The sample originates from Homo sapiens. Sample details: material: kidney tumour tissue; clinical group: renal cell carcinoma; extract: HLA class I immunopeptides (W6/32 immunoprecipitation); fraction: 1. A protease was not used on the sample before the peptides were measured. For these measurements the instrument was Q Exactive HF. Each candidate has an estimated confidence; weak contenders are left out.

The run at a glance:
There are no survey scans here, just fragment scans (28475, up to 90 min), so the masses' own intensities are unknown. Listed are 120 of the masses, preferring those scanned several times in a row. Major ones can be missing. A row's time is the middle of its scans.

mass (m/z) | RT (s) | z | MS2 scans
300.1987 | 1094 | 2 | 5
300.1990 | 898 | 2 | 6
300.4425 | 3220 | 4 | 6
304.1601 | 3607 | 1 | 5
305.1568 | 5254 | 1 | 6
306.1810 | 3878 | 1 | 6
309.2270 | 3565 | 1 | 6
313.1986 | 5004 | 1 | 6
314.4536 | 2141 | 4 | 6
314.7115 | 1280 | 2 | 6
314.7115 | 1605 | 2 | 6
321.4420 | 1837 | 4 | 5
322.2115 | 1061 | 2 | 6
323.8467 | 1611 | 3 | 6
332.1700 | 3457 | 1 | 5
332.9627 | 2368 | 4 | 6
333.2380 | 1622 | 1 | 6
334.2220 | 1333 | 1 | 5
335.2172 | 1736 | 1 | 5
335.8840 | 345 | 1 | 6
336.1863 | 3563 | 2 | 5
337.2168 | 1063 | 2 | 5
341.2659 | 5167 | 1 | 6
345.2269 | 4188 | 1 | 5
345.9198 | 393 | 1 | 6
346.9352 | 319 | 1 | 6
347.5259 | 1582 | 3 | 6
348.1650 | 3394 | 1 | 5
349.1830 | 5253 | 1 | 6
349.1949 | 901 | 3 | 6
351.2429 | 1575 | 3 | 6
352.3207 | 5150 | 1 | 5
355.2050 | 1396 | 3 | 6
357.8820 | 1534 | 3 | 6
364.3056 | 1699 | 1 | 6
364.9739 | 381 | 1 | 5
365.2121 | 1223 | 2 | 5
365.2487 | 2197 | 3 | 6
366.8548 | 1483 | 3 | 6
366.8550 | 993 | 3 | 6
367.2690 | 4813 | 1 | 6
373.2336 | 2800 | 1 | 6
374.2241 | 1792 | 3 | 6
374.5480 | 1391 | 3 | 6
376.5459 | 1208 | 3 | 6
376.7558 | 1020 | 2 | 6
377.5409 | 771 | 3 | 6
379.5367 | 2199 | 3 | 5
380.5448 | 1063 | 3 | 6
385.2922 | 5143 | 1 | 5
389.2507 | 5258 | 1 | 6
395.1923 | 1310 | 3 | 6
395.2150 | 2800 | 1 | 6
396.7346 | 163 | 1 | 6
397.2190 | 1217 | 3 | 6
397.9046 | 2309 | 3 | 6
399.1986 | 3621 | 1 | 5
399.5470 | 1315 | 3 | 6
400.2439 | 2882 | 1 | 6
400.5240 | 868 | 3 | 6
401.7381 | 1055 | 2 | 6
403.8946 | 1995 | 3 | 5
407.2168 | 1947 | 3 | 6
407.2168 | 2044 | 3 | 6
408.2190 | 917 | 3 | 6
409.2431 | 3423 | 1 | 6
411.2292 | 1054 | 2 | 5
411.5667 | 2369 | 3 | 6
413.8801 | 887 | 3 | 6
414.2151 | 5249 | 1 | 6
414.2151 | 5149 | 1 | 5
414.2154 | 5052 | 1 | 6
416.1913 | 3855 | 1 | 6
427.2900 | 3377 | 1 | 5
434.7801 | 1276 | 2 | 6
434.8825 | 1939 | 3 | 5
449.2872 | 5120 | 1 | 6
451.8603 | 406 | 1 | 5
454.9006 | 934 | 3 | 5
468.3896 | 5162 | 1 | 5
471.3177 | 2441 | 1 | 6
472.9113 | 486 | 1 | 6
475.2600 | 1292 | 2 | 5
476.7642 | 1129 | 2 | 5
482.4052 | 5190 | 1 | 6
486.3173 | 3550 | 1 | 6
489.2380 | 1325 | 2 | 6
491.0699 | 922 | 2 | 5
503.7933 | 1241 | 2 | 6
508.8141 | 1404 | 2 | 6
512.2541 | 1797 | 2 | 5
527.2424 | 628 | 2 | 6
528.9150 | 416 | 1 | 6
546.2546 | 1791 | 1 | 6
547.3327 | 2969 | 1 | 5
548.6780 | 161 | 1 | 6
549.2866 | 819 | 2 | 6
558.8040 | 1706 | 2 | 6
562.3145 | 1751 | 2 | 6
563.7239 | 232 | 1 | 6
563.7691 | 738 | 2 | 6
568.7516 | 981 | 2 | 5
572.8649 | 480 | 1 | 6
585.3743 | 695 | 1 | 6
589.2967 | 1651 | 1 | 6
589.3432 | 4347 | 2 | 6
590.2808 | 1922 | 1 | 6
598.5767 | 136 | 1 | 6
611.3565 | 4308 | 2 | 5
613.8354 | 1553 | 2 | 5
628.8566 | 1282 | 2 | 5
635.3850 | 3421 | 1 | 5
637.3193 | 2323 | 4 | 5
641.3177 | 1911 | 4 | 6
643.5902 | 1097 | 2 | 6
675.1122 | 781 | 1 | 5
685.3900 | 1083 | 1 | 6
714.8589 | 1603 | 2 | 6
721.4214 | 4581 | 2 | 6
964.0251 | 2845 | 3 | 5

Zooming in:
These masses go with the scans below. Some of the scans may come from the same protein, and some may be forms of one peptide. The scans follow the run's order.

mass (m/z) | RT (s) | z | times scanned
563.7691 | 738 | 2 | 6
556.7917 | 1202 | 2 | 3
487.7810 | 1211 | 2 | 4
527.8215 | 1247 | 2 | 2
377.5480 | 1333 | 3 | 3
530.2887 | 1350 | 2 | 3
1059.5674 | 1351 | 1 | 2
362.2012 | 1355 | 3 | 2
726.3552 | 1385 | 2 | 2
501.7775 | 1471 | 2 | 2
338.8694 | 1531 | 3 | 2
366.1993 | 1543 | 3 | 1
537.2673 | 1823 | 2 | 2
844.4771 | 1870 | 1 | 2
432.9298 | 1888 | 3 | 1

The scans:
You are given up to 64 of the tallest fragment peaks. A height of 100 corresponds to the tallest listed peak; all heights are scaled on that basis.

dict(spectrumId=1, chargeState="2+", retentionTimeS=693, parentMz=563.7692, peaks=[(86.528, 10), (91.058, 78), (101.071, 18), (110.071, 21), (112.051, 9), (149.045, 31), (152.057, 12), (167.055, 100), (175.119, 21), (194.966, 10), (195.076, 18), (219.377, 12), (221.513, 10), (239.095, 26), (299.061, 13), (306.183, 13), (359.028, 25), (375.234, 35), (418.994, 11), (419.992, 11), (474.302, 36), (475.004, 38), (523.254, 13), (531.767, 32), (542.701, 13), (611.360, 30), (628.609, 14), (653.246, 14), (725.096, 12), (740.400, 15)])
Matched peaks:
101.07 Q immonium
110.07 H immonium
175.12 y1+
195.08 b2-CH4SO+
306.18 y5++
375.23 y3+
474.30 y4+
531.77 parent-CH4SO++
611.36 y5+
740.40 y6+
What it could be:
  [-17.0265]-QM[+15.9949]QEHVSLR | confident
Protein: Collagen alpha-1(VI) chain (COL6A1, P12109)

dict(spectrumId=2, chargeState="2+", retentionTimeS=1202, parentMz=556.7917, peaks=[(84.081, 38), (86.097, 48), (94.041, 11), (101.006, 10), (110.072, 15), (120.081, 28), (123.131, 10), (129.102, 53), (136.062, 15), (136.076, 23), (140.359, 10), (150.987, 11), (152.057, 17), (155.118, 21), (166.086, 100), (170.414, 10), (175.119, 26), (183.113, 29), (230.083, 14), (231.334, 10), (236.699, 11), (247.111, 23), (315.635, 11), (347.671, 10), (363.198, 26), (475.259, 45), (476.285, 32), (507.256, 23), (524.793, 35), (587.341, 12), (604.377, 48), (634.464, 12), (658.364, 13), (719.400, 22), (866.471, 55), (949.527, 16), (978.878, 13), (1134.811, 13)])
Matched peaks:
84.08 K-NH3 immonium
86.10 L/I immonium
120.08 F immonium
175.12 y1+
183.11 b2-CH4SO+
247.11 b2+
363.20 y3+
475.26 y8-CH4SO++
476.29 y4+
507.26 y8++
524.79 parent-CH4SO++
604.38 y5+
719.40 y6+
866.47 y7+
What it could be:
  VM[+15.9949]FDKITSR | confident
Protein: Ribonucleoside-diphosphate reductase large subunit (RRM1, P23921)

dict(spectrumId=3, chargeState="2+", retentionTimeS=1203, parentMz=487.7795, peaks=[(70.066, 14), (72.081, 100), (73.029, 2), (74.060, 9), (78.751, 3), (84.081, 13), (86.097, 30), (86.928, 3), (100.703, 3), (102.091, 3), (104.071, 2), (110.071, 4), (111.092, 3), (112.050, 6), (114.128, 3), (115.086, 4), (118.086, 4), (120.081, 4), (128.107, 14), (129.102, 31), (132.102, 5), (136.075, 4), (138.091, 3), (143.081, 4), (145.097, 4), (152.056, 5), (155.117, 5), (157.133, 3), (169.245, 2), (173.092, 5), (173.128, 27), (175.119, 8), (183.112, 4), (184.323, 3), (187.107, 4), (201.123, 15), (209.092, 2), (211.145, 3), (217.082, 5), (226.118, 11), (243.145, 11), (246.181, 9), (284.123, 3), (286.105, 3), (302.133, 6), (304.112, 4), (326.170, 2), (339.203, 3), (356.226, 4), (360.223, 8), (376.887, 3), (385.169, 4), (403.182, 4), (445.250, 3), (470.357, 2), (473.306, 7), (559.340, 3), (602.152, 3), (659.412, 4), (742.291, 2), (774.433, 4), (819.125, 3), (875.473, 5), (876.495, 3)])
Matched peaks:
72.08 V immonium
74.06 T immonium
84.08 K-NH3 immonium
86.10 L/I immonium
118.09 y1+
173.13 a2+
183.11 b2-H2O+
187.11 internal SV
201.12 b2+
217.08 internal TD
243.15 internal NK
246.18 y2+
284.12 internal DSV-H2O
286.11 internal TDS-H2O
302.13 internal DSV
304.11 internal TDS
356.23 internal INK
360.22 y3+
385.17 b4-H2O+
403.18 b4+
473.31 y4+
659.41 y6+
774.43 y7+
875.47 y8+
What it could be:
  VTDSVINKV | confident
Protein: Serine/threonine-protein kinase RIO1 (RIOK1, Q9BRS2)

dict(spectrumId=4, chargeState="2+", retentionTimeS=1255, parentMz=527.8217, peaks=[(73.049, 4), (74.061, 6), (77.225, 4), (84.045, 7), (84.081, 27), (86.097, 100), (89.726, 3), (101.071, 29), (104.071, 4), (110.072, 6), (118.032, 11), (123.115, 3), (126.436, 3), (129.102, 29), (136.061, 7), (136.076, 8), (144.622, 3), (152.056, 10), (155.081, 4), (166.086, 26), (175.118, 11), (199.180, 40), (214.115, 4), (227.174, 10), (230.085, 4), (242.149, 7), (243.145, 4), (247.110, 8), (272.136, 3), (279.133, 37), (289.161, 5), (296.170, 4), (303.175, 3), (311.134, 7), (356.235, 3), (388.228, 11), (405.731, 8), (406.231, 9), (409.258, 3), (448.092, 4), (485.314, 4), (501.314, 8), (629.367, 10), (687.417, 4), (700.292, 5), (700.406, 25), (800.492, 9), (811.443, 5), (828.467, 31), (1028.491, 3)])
Matched peaks:
84.05 Q-NH3 immonium
86.10 L/I immonium
101.07 Q immonium
175.12 y1+
199.18 a2+
214.12 internal VN
227.17 b2+
242.15 internal IQ
272.14 y2-NH3+
289.16 y2+
388.23 y3+
501.31 y4+
629.37 y5+
700.41 y6+
811.44 y7-NH3+
828.47 y7+
What it could be:
  IIQAQLVNR | confident
Protein: Centrosomal protein of 63 kDa (CEP63, Q96MT8)

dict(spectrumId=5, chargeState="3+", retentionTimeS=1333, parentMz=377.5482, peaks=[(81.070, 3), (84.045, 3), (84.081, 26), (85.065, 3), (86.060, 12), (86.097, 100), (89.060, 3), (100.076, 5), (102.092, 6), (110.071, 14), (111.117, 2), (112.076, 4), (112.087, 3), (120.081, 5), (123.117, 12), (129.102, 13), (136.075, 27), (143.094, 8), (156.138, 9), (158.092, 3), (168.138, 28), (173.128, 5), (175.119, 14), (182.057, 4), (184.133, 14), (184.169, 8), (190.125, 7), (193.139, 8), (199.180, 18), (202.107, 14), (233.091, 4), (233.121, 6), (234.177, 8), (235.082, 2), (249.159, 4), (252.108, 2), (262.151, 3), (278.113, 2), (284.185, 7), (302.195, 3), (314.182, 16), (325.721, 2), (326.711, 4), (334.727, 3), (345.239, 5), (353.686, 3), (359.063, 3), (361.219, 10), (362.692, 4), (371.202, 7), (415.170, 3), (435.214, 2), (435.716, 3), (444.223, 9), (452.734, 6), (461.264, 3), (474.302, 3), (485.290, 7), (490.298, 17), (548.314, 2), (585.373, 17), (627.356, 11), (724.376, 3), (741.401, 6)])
Matched peaks:
86.10 L/I immonium
110.07 H immonium
112.09 R-NH3 immonium
136.08 Y immonium
158.09 y1-NH3+
175.12 y1+
199.18 a2+
252.11 internal NH
278.11 internal YN
314.18 y5++
362.69 y6-NH3++
371.20 y6++
415.17 internal YNH
444.22 y7-NH3++
452.73 y7++
490.30 y4+
627.36 y5+
724.38 y6-NH3+
741.40 y6+
What it could be:
  LIYNHITTR | confident
Protein: Alpha-adducin (ADD1, P35611)

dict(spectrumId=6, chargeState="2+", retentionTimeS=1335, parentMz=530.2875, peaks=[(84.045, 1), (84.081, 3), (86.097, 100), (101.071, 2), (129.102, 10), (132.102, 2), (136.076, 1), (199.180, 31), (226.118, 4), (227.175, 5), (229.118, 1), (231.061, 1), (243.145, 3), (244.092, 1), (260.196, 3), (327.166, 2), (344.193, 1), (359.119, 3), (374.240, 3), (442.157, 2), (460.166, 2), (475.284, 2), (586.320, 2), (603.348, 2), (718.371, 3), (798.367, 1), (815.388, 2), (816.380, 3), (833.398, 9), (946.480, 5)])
Matched peaks:
84.05 Q-NH3 immonium
84.08 K-NH3 immonium
86.10 L/I immonium
101.07 Q immonium
132.10 y1+
199.18 a2+
227.18 b2+
229.12 internal LD
231.06 internal DD
243.15 internal NK
244.09 internal DQ
260.20 y2+
344.19 internal TNK
359.12 internal DDQ
374.24 y3+
460.17 internal DDQT
475.28 y4+
586.32 y5-NH3+
603.35 y5+
718.37 y6+
815.39 y7-H2O+
816.38 y7-NH3+
833.40 y7+
946.48 y8+
What it could be:
  ILDDQTNKL | confident
Protein: Disabled homolog 2 (DAB2, P98082)

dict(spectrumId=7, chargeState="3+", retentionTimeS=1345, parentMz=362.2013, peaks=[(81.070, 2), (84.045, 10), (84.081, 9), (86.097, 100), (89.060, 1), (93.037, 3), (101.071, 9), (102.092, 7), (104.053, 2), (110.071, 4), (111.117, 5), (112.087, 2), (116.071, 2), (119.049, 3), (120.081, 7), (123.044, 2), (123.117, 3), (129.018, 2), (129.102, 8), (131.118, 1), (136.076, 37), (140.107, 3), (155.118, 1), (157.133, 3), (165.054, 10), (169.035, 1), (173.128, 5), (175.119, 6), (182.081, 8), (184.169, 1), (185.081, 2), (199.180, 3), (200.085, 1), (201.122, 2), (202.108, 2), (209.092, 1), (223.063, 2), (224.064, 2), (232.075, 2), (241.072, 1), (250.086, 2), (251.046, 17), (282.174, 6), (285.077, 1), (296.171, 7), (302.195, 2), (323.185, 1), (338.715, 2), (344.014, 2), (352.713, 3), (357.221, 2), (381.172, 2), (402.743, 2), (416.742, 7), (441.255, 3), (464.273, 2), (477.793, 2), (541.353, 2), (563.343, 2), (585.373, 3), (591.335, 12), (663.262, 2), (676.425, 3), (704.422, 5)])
Matched peaks:
84.05 Q-NH3 immonium
86.10 L/I immonium
101.07 Q immonium
110.07 H immonium
112.09 R-NH3 immonium
136.08 Y immonium
173.13 a2+
182.08 y1+
201.12 b2+
296.17 b5++
352.71 b6++
357.22 b3+
381.17 y3+
416.74 b7++
563.34 a5+
591.34 b5+
676.43 a6+
704.42 b6+
What it could be:
  VTRPHLQAY | confident
Protein: Transmembrane protein 161A (TMEM161A, Q9NX61)

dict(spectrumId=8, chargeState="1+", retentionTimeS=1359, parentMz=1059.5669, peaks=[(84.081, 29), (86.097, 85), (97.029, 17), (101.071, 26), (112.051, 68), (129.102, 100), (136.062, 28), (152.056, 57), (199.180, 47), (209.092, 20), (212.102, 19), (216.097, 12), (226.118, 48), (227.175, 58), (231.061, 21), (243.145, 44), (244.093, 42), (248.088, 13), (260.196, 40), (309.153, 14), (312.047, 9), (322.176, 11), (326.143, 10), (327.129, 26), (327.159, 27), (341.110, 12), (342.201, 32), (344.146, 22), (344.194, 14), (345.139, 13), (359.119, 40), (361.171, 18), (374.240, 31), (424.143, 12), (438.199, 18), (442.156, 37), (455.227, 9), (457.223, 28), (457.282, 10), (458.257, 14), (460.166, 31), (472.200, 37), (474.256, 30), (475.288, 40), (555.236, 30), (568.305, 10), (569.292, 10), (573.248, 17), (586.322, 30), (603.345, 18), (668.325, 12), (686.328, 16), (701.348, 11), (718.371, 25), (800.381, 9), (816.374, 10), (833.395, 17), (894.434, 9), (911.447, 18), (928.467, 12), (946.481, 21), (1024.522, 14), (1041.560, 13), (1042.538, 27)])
The same neutral mass as scan 6, at another charge and at about the same time. Recurring here: scan 6's b2+, y2+, y3+, y4+, y5+, y6+, y7+ and y8+.
Matched peaks:
84.08 K-NH3 immonium
86.10 L/I immonium
101.07 Q immonium
199.18 a2+
227.18 b2+
260.20 y2+
327.13 internal DQT-H2O
342.20 b3+
344.15 internal LDD
344.19 internal TNK
345.14 internal DQT
359.12 internal DDQ
374.24 y3+
457.22 b4+
457.28 y4-H2O+
458.26 y4-NH3+
460.17 internal DDQT
472.20 internal LDDQ
475.29 y4+
586.32 y5-NH3+
603.35 y5+
668.33 b6-H2O+
686.33 b6+
701.35 y6-NH3+
718.37 y6+
800.38 b7+
816.37 y7-NH3+
833.40 y7+
911.45 b8-NH3+
928.47 b8+
946.48 y8+
1041.56 parent-H2O+
1042.54 parent-NH3+
What it could be:
  ILDDQTNKL | confident
Protein: Disabled homolog 2 (DAB2, P98082)

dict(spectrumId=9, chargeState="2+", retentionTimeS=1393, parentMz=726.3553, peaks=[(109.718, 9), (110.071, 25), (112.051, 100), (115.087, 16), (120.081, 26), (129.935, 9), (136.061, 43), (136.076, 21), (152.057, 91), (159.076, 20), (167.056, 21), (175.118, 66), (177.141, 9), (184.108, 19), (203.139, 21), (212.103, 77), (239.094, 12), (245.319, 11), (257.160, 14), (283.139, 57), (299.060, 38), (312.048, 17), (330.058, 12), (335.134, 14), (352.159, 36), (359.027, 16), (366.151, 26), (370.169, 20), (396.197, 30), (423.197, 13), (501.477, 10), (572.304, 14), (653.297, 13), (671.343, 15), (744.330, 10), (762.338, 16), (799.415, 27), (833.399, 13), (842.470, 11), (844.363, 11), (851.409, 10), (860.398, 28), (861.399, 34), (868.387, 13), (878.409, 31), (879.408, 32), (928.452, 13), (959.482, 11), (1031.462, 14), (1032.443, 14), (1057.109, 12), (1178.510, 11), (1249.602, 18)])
Matched peaks:
120.08 F immonium
136.08 Y immonium
175.12 y1+
212.10 a2+
257.16 y2-NH3+
396.20 b3+
653.30 b5+
671.34 y5+
799.42 y6+
868.39 b7+
928.45 y7+
1031.46 b8+
1178.51 b9+
What it could be:
  [-17.0265]-QQRQEQSYFVR | confident
Protein: Perilipin-3 (PLIN3, O60664)

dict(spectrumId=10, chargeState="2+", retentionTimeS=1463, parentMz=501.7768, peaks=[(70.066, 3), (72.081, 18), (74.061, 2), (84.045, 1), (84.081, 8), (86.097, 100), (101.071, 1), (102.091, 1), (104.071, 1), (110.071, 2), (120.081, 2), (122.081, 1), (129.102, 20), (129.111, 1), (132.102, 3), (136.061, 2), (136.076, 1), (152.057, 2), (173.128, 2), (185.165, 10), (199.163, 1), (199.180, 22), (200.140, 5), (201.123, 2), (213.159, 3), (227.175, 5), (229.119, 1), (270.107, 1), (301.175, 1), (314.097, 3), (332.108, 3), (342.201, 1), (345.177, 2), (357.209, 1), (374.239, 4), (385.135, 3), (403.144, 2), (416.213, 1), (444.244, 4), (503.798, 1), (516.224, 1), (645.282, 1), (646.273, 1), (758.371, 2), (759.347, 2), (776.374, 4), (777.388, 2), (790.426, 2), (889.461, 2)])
Matched peaks:
74.06 T immonium
84.08 K-NH3 immonium
86.10 L/I immonium
132.10 y1+
199.18 a2+
200.14 internal AK
227.18 b2+
229.12 y2-NH3+
314.10 internal DDT-H2O
332.11 internal DDT
342.20 b3+
357.21 y3-NH3+
374.24 y3+
403.14 internal DDTA
416.21 internal DTAK
758.37 y7-H2O+
759.35 y7-NH3+
776.37 y7+
889.46 y8+
What it could be:
  ILDDTAKNL | probable
Protein: Transport and Golgi organization protein 1 homolog (MIA3, Q5JRA6)

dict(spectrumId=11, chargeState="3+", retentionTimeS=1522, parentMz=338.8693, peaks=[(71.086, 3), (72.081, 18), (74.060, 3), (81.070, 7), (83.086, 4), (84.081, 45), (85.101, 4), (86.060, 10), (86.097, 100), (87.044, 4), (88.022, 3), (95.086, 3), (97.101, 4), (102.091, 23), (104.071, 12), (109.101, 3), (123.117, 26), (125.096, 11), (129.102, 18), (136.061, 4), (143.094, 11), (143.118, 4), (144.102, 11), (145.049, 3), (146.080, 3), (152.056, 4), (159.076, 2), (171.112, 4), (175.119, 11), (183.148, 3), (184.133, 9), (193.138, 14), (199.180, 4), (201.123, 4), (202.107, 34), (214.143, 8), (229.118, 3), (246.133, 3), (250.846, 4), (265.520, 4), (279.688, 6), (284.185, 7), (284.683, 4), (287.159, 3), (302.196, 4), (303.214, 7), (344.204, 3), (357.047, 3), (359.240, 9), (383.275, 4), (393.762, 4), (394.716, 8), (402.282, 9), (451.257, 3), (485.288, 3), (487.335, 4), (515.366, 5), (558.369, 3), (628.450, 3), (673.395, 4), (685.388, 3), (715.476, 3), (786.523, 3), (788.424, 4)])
Matched peaks:
84.08 K-NH3 immonium
86.10 L/I immonium
199.18 a2+
279.69 y5++
359.24 y3+
394.72 y7++
451.26 y8++
487.34 y4+
558.37 y5+
673.40 y6+
788.42 y7+
What it could be:
  LLDDAKARL | confident
Protein: Peroxisomal coenzyme A diphosphatase NUDT7 (NUDT7, P0C024)

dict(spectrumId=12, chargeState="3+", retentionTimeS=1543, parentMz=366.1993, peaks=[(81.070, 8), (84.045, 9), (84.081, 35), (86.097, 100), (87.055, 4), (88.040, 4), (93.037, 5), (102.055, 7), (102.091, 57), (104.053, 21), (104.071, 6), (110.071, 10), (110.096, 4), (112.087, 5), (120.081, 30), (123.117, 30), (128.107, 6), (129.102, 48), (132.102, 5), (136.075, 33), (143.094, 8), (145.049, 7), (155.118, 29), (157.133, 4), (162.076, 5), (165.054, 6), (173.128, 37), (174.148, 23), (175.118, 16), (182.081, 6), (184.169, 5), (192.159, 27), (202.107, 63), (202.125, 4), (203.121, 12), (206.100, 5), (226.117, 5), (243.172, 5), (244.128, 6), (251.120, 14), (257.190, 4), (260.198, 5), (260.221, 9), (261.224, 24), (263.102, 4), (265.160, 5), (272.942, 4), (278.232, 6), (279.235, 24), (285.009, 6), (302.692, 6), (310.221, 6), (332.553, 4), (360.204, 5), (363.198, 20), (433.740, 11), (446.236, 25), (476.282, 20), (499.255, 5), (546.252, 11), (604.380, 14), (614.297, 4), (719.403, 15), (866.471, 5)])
Relative to scan 2, the neutral mass is about 15.99 Da lighter. Recurring here: scan 2's y1+, y3+, y4+, y5+, y6+ and y7+. Shifted by that mass, divided by the ion's charge: scan 2's y8++ to 499.26.
Matched peaks:
84.08 K-NH3 immonium
86.10 L/I immonium
88.04 D immonium
104.05 M immonium
112.09 R-NH3 immonium
120.08 F immonium
175.12 y1+
203.12 a2+
302.69 y5++
360.20 y6++
363.20 y3+
433.74 y7++
476.28 y4+
499.26 y8++
604.38 y5+
719.40 y6+
866.47 y7+
What it could be:
  VMFDKITSR | confident
Protein: Ribonucleoside-diphosphate reductase large subunit (RRM1, P23921)

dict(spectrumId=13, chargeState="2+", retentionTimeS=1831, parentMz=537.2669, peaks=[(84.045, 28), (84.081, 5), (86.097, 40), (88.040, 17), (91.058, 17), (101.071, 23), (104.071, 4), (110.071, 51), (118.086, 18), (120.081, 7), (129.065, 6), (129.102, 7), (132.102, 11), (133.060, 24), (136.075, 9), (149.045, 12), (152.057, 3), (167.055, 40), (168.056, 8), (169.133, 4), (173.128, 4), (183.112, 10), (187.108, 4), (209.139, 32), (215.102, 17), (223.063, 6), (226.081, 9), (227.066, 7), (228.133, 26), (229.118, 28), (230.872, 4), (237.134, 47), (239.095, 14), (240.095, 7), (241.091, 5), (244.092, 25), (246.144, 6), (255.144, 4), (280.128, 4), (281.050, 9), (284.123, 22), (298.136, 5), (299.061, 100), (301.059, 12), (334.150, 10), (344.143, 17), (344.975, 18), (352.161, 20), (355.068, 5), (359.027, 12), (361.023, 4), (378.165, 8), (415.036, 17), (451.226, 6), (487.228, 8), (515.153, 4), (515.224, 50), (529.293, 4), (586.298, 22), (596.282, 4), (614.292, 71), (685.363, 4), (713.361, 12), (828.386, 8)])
Matched peaks:
84.05 Q-NH3 immonium
88.04 D immonium
101.07 Q immonium
110.07 H immonium
118.09 y1+
136.08 Y immonium
209.14 a2+
228.13 y2-H2O+
229.12 y2-NH3+
237.13 b2+
246.14 y2+
334.15 b3-H2O+
344.14 y3-NH3+
352.16 b3+
378.17 internal VDY
487.23 a4+
515.22 b4+
586.30 a5+
596.28 b5-H2O+
614.29 b5+
685.36 a6+
713.36 b6+
828.39 b7+
What it could be:
  HVDYVVDQV | confident
Protein: DNA topoisomerase 2-beta (TOP2B, Q02880)

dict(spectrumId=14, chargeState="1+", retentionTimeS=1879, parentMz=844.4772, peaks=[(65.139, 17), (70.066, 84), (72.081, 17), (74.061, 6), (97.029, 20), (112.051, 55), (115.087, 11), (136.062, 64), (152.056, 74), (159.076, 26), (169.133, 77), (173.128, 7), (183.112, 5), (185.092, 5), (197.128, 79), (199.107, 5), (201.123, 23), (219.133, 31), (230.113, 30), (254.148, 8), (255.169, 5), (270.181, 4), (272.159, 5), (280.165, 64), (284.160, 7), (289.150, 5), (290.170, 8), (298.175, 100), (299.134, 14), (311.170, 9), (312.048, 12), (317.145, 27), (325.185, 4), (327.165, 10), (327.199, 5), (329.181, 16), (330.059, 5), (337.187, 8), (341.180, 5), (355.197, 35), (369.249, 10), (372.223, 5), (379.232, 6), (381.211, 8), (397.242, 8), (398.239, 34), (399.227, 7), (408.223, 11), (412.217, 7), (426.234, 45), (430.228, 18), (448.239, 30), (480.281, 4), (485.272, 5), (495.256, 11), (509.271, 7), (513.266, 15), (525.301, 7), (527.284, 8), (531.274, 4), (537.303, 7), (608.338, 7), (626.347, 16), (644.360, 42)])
Matched peaks:
70.07 P immonium
72.08 V immonium
74.06 T immonium
173.13 a2+
201.12 b2+
219.13 y2+
230.11 internal TGA
270.18 a3+
272.16 y3-H2O+
290.17 y3+
298.18 b3+
317.15 internal TGAS
329.18 y4-H2O+
355.20 internal PVTG
369.25 a4+
379.23 b4-H2O+
397.24 b4+
426.23 internal PVTGA
430.23 y5-H2O+
448.24 y5+
480.28 b5-H2O+
513.27 internal PVTGAS
537.30 b6-H2O+
608.34 b7-H2O+
626.35 b7+
644.36 y7+
What it could be:
  VTPVTGASL | confident
Protein: Double-stranded RNA-specific adenosine deaminase (ADAR, P55265)

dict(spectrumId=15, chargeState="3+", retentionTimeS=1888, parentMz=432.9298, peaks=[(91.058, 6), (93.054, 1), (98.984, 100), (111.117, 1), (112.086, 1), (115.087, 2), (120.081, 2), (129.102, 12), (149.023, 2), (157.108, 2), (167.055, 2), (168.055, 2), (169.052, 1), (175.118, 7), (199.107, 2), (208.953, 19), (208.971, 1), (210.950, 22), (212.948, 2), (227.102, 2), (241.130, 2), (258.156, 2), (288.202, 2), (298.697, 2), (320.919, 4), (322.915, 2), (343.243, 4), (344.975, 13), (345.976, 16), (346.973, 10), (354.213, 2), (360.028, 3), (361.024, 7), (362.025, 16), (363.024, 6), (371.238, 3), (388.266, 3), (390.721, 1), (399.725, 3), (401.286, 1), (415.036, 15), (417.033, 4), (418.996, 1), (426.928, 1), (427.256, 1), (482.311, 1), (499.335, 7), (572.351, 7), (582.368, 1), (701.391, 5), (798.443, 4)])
Matched peaks:
112.09 R-NH3 immonium
157.11 y1-H2O+
175.12 y1+
241.13 b2-NH3+
258.16 b2+
288.20 y2+
298.70 b5++
343.24 a3+
354.21 b3-NH3+
371.24 b3+
390.72 y7-H2O++
399.73 y7++
401.29 y3+
426.93 parent-H2O+++
427.26 parent-NH3+++
482.31 b4-NH3+
499.34 b4+
572.35 y5+
701.39 y6+
798.44 y7+
What it could be:
  RTLKPEGNILR | confident
Protein: Ribosome biogenesis protein NOP53 (NOP53, Q9NZM5)

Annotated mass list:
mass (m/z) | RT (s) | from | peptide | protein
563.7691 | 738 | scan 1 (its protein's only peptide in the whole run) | [-17.0265]-QM[+15.9949]QEHVSLR | COL6A1 (rests on one peptide)
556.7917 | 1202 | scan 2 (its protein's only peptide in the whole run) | VM[+15.9949]FDKITSR | RRM1 (rests on one peptide)
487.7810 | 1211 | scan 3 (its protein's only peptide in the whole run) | VTDSVINKV | RIOK1 (rests on one peptide)
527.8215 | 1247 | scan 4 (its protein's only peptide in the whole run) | IIQAQLVNR | CEP63 (rests on one peptide)
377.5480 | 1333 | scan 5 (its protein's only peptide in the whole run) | LIYNHITTR | ADD1 (rests on one peptide)
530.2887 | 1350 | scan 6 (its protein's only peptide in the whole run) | ILDDQTNKL | DAB2 (rests on one peptide)
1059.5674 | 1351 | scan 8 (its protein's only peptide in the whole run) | ILDDQTNKL | DAB2 (rests on one peptide)
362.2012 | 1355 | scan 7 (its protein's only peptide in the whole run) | VTRPHLQAY | TMEM161A (rests on one peptide)
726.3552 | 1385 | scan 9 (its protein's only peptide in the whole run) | [-17.0265]-QQRQEQSYFVR | PLIN3 (rests on one peptide)
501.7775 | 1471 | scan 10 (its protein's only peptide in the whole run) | ILDDTAKNL | MIA3 (rests on one peptide)
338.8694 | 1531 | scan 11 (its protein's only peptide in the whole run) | LLDDAKARL | NUDT7 (rests on one peptide)
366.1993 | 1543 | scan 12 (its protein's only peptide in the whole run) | VMFDKITSR | RRM1 (rests on one peptide)
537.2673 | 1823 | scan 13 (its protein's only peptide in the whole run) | HVDYVVDQV | TOP2B (rests on one peptide)
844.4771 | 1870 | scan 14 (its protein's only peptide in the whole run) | VTPVTGASL | ADAR (rests on one peptide)
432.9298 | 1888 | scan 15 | RTLKPEGNILR | NOP53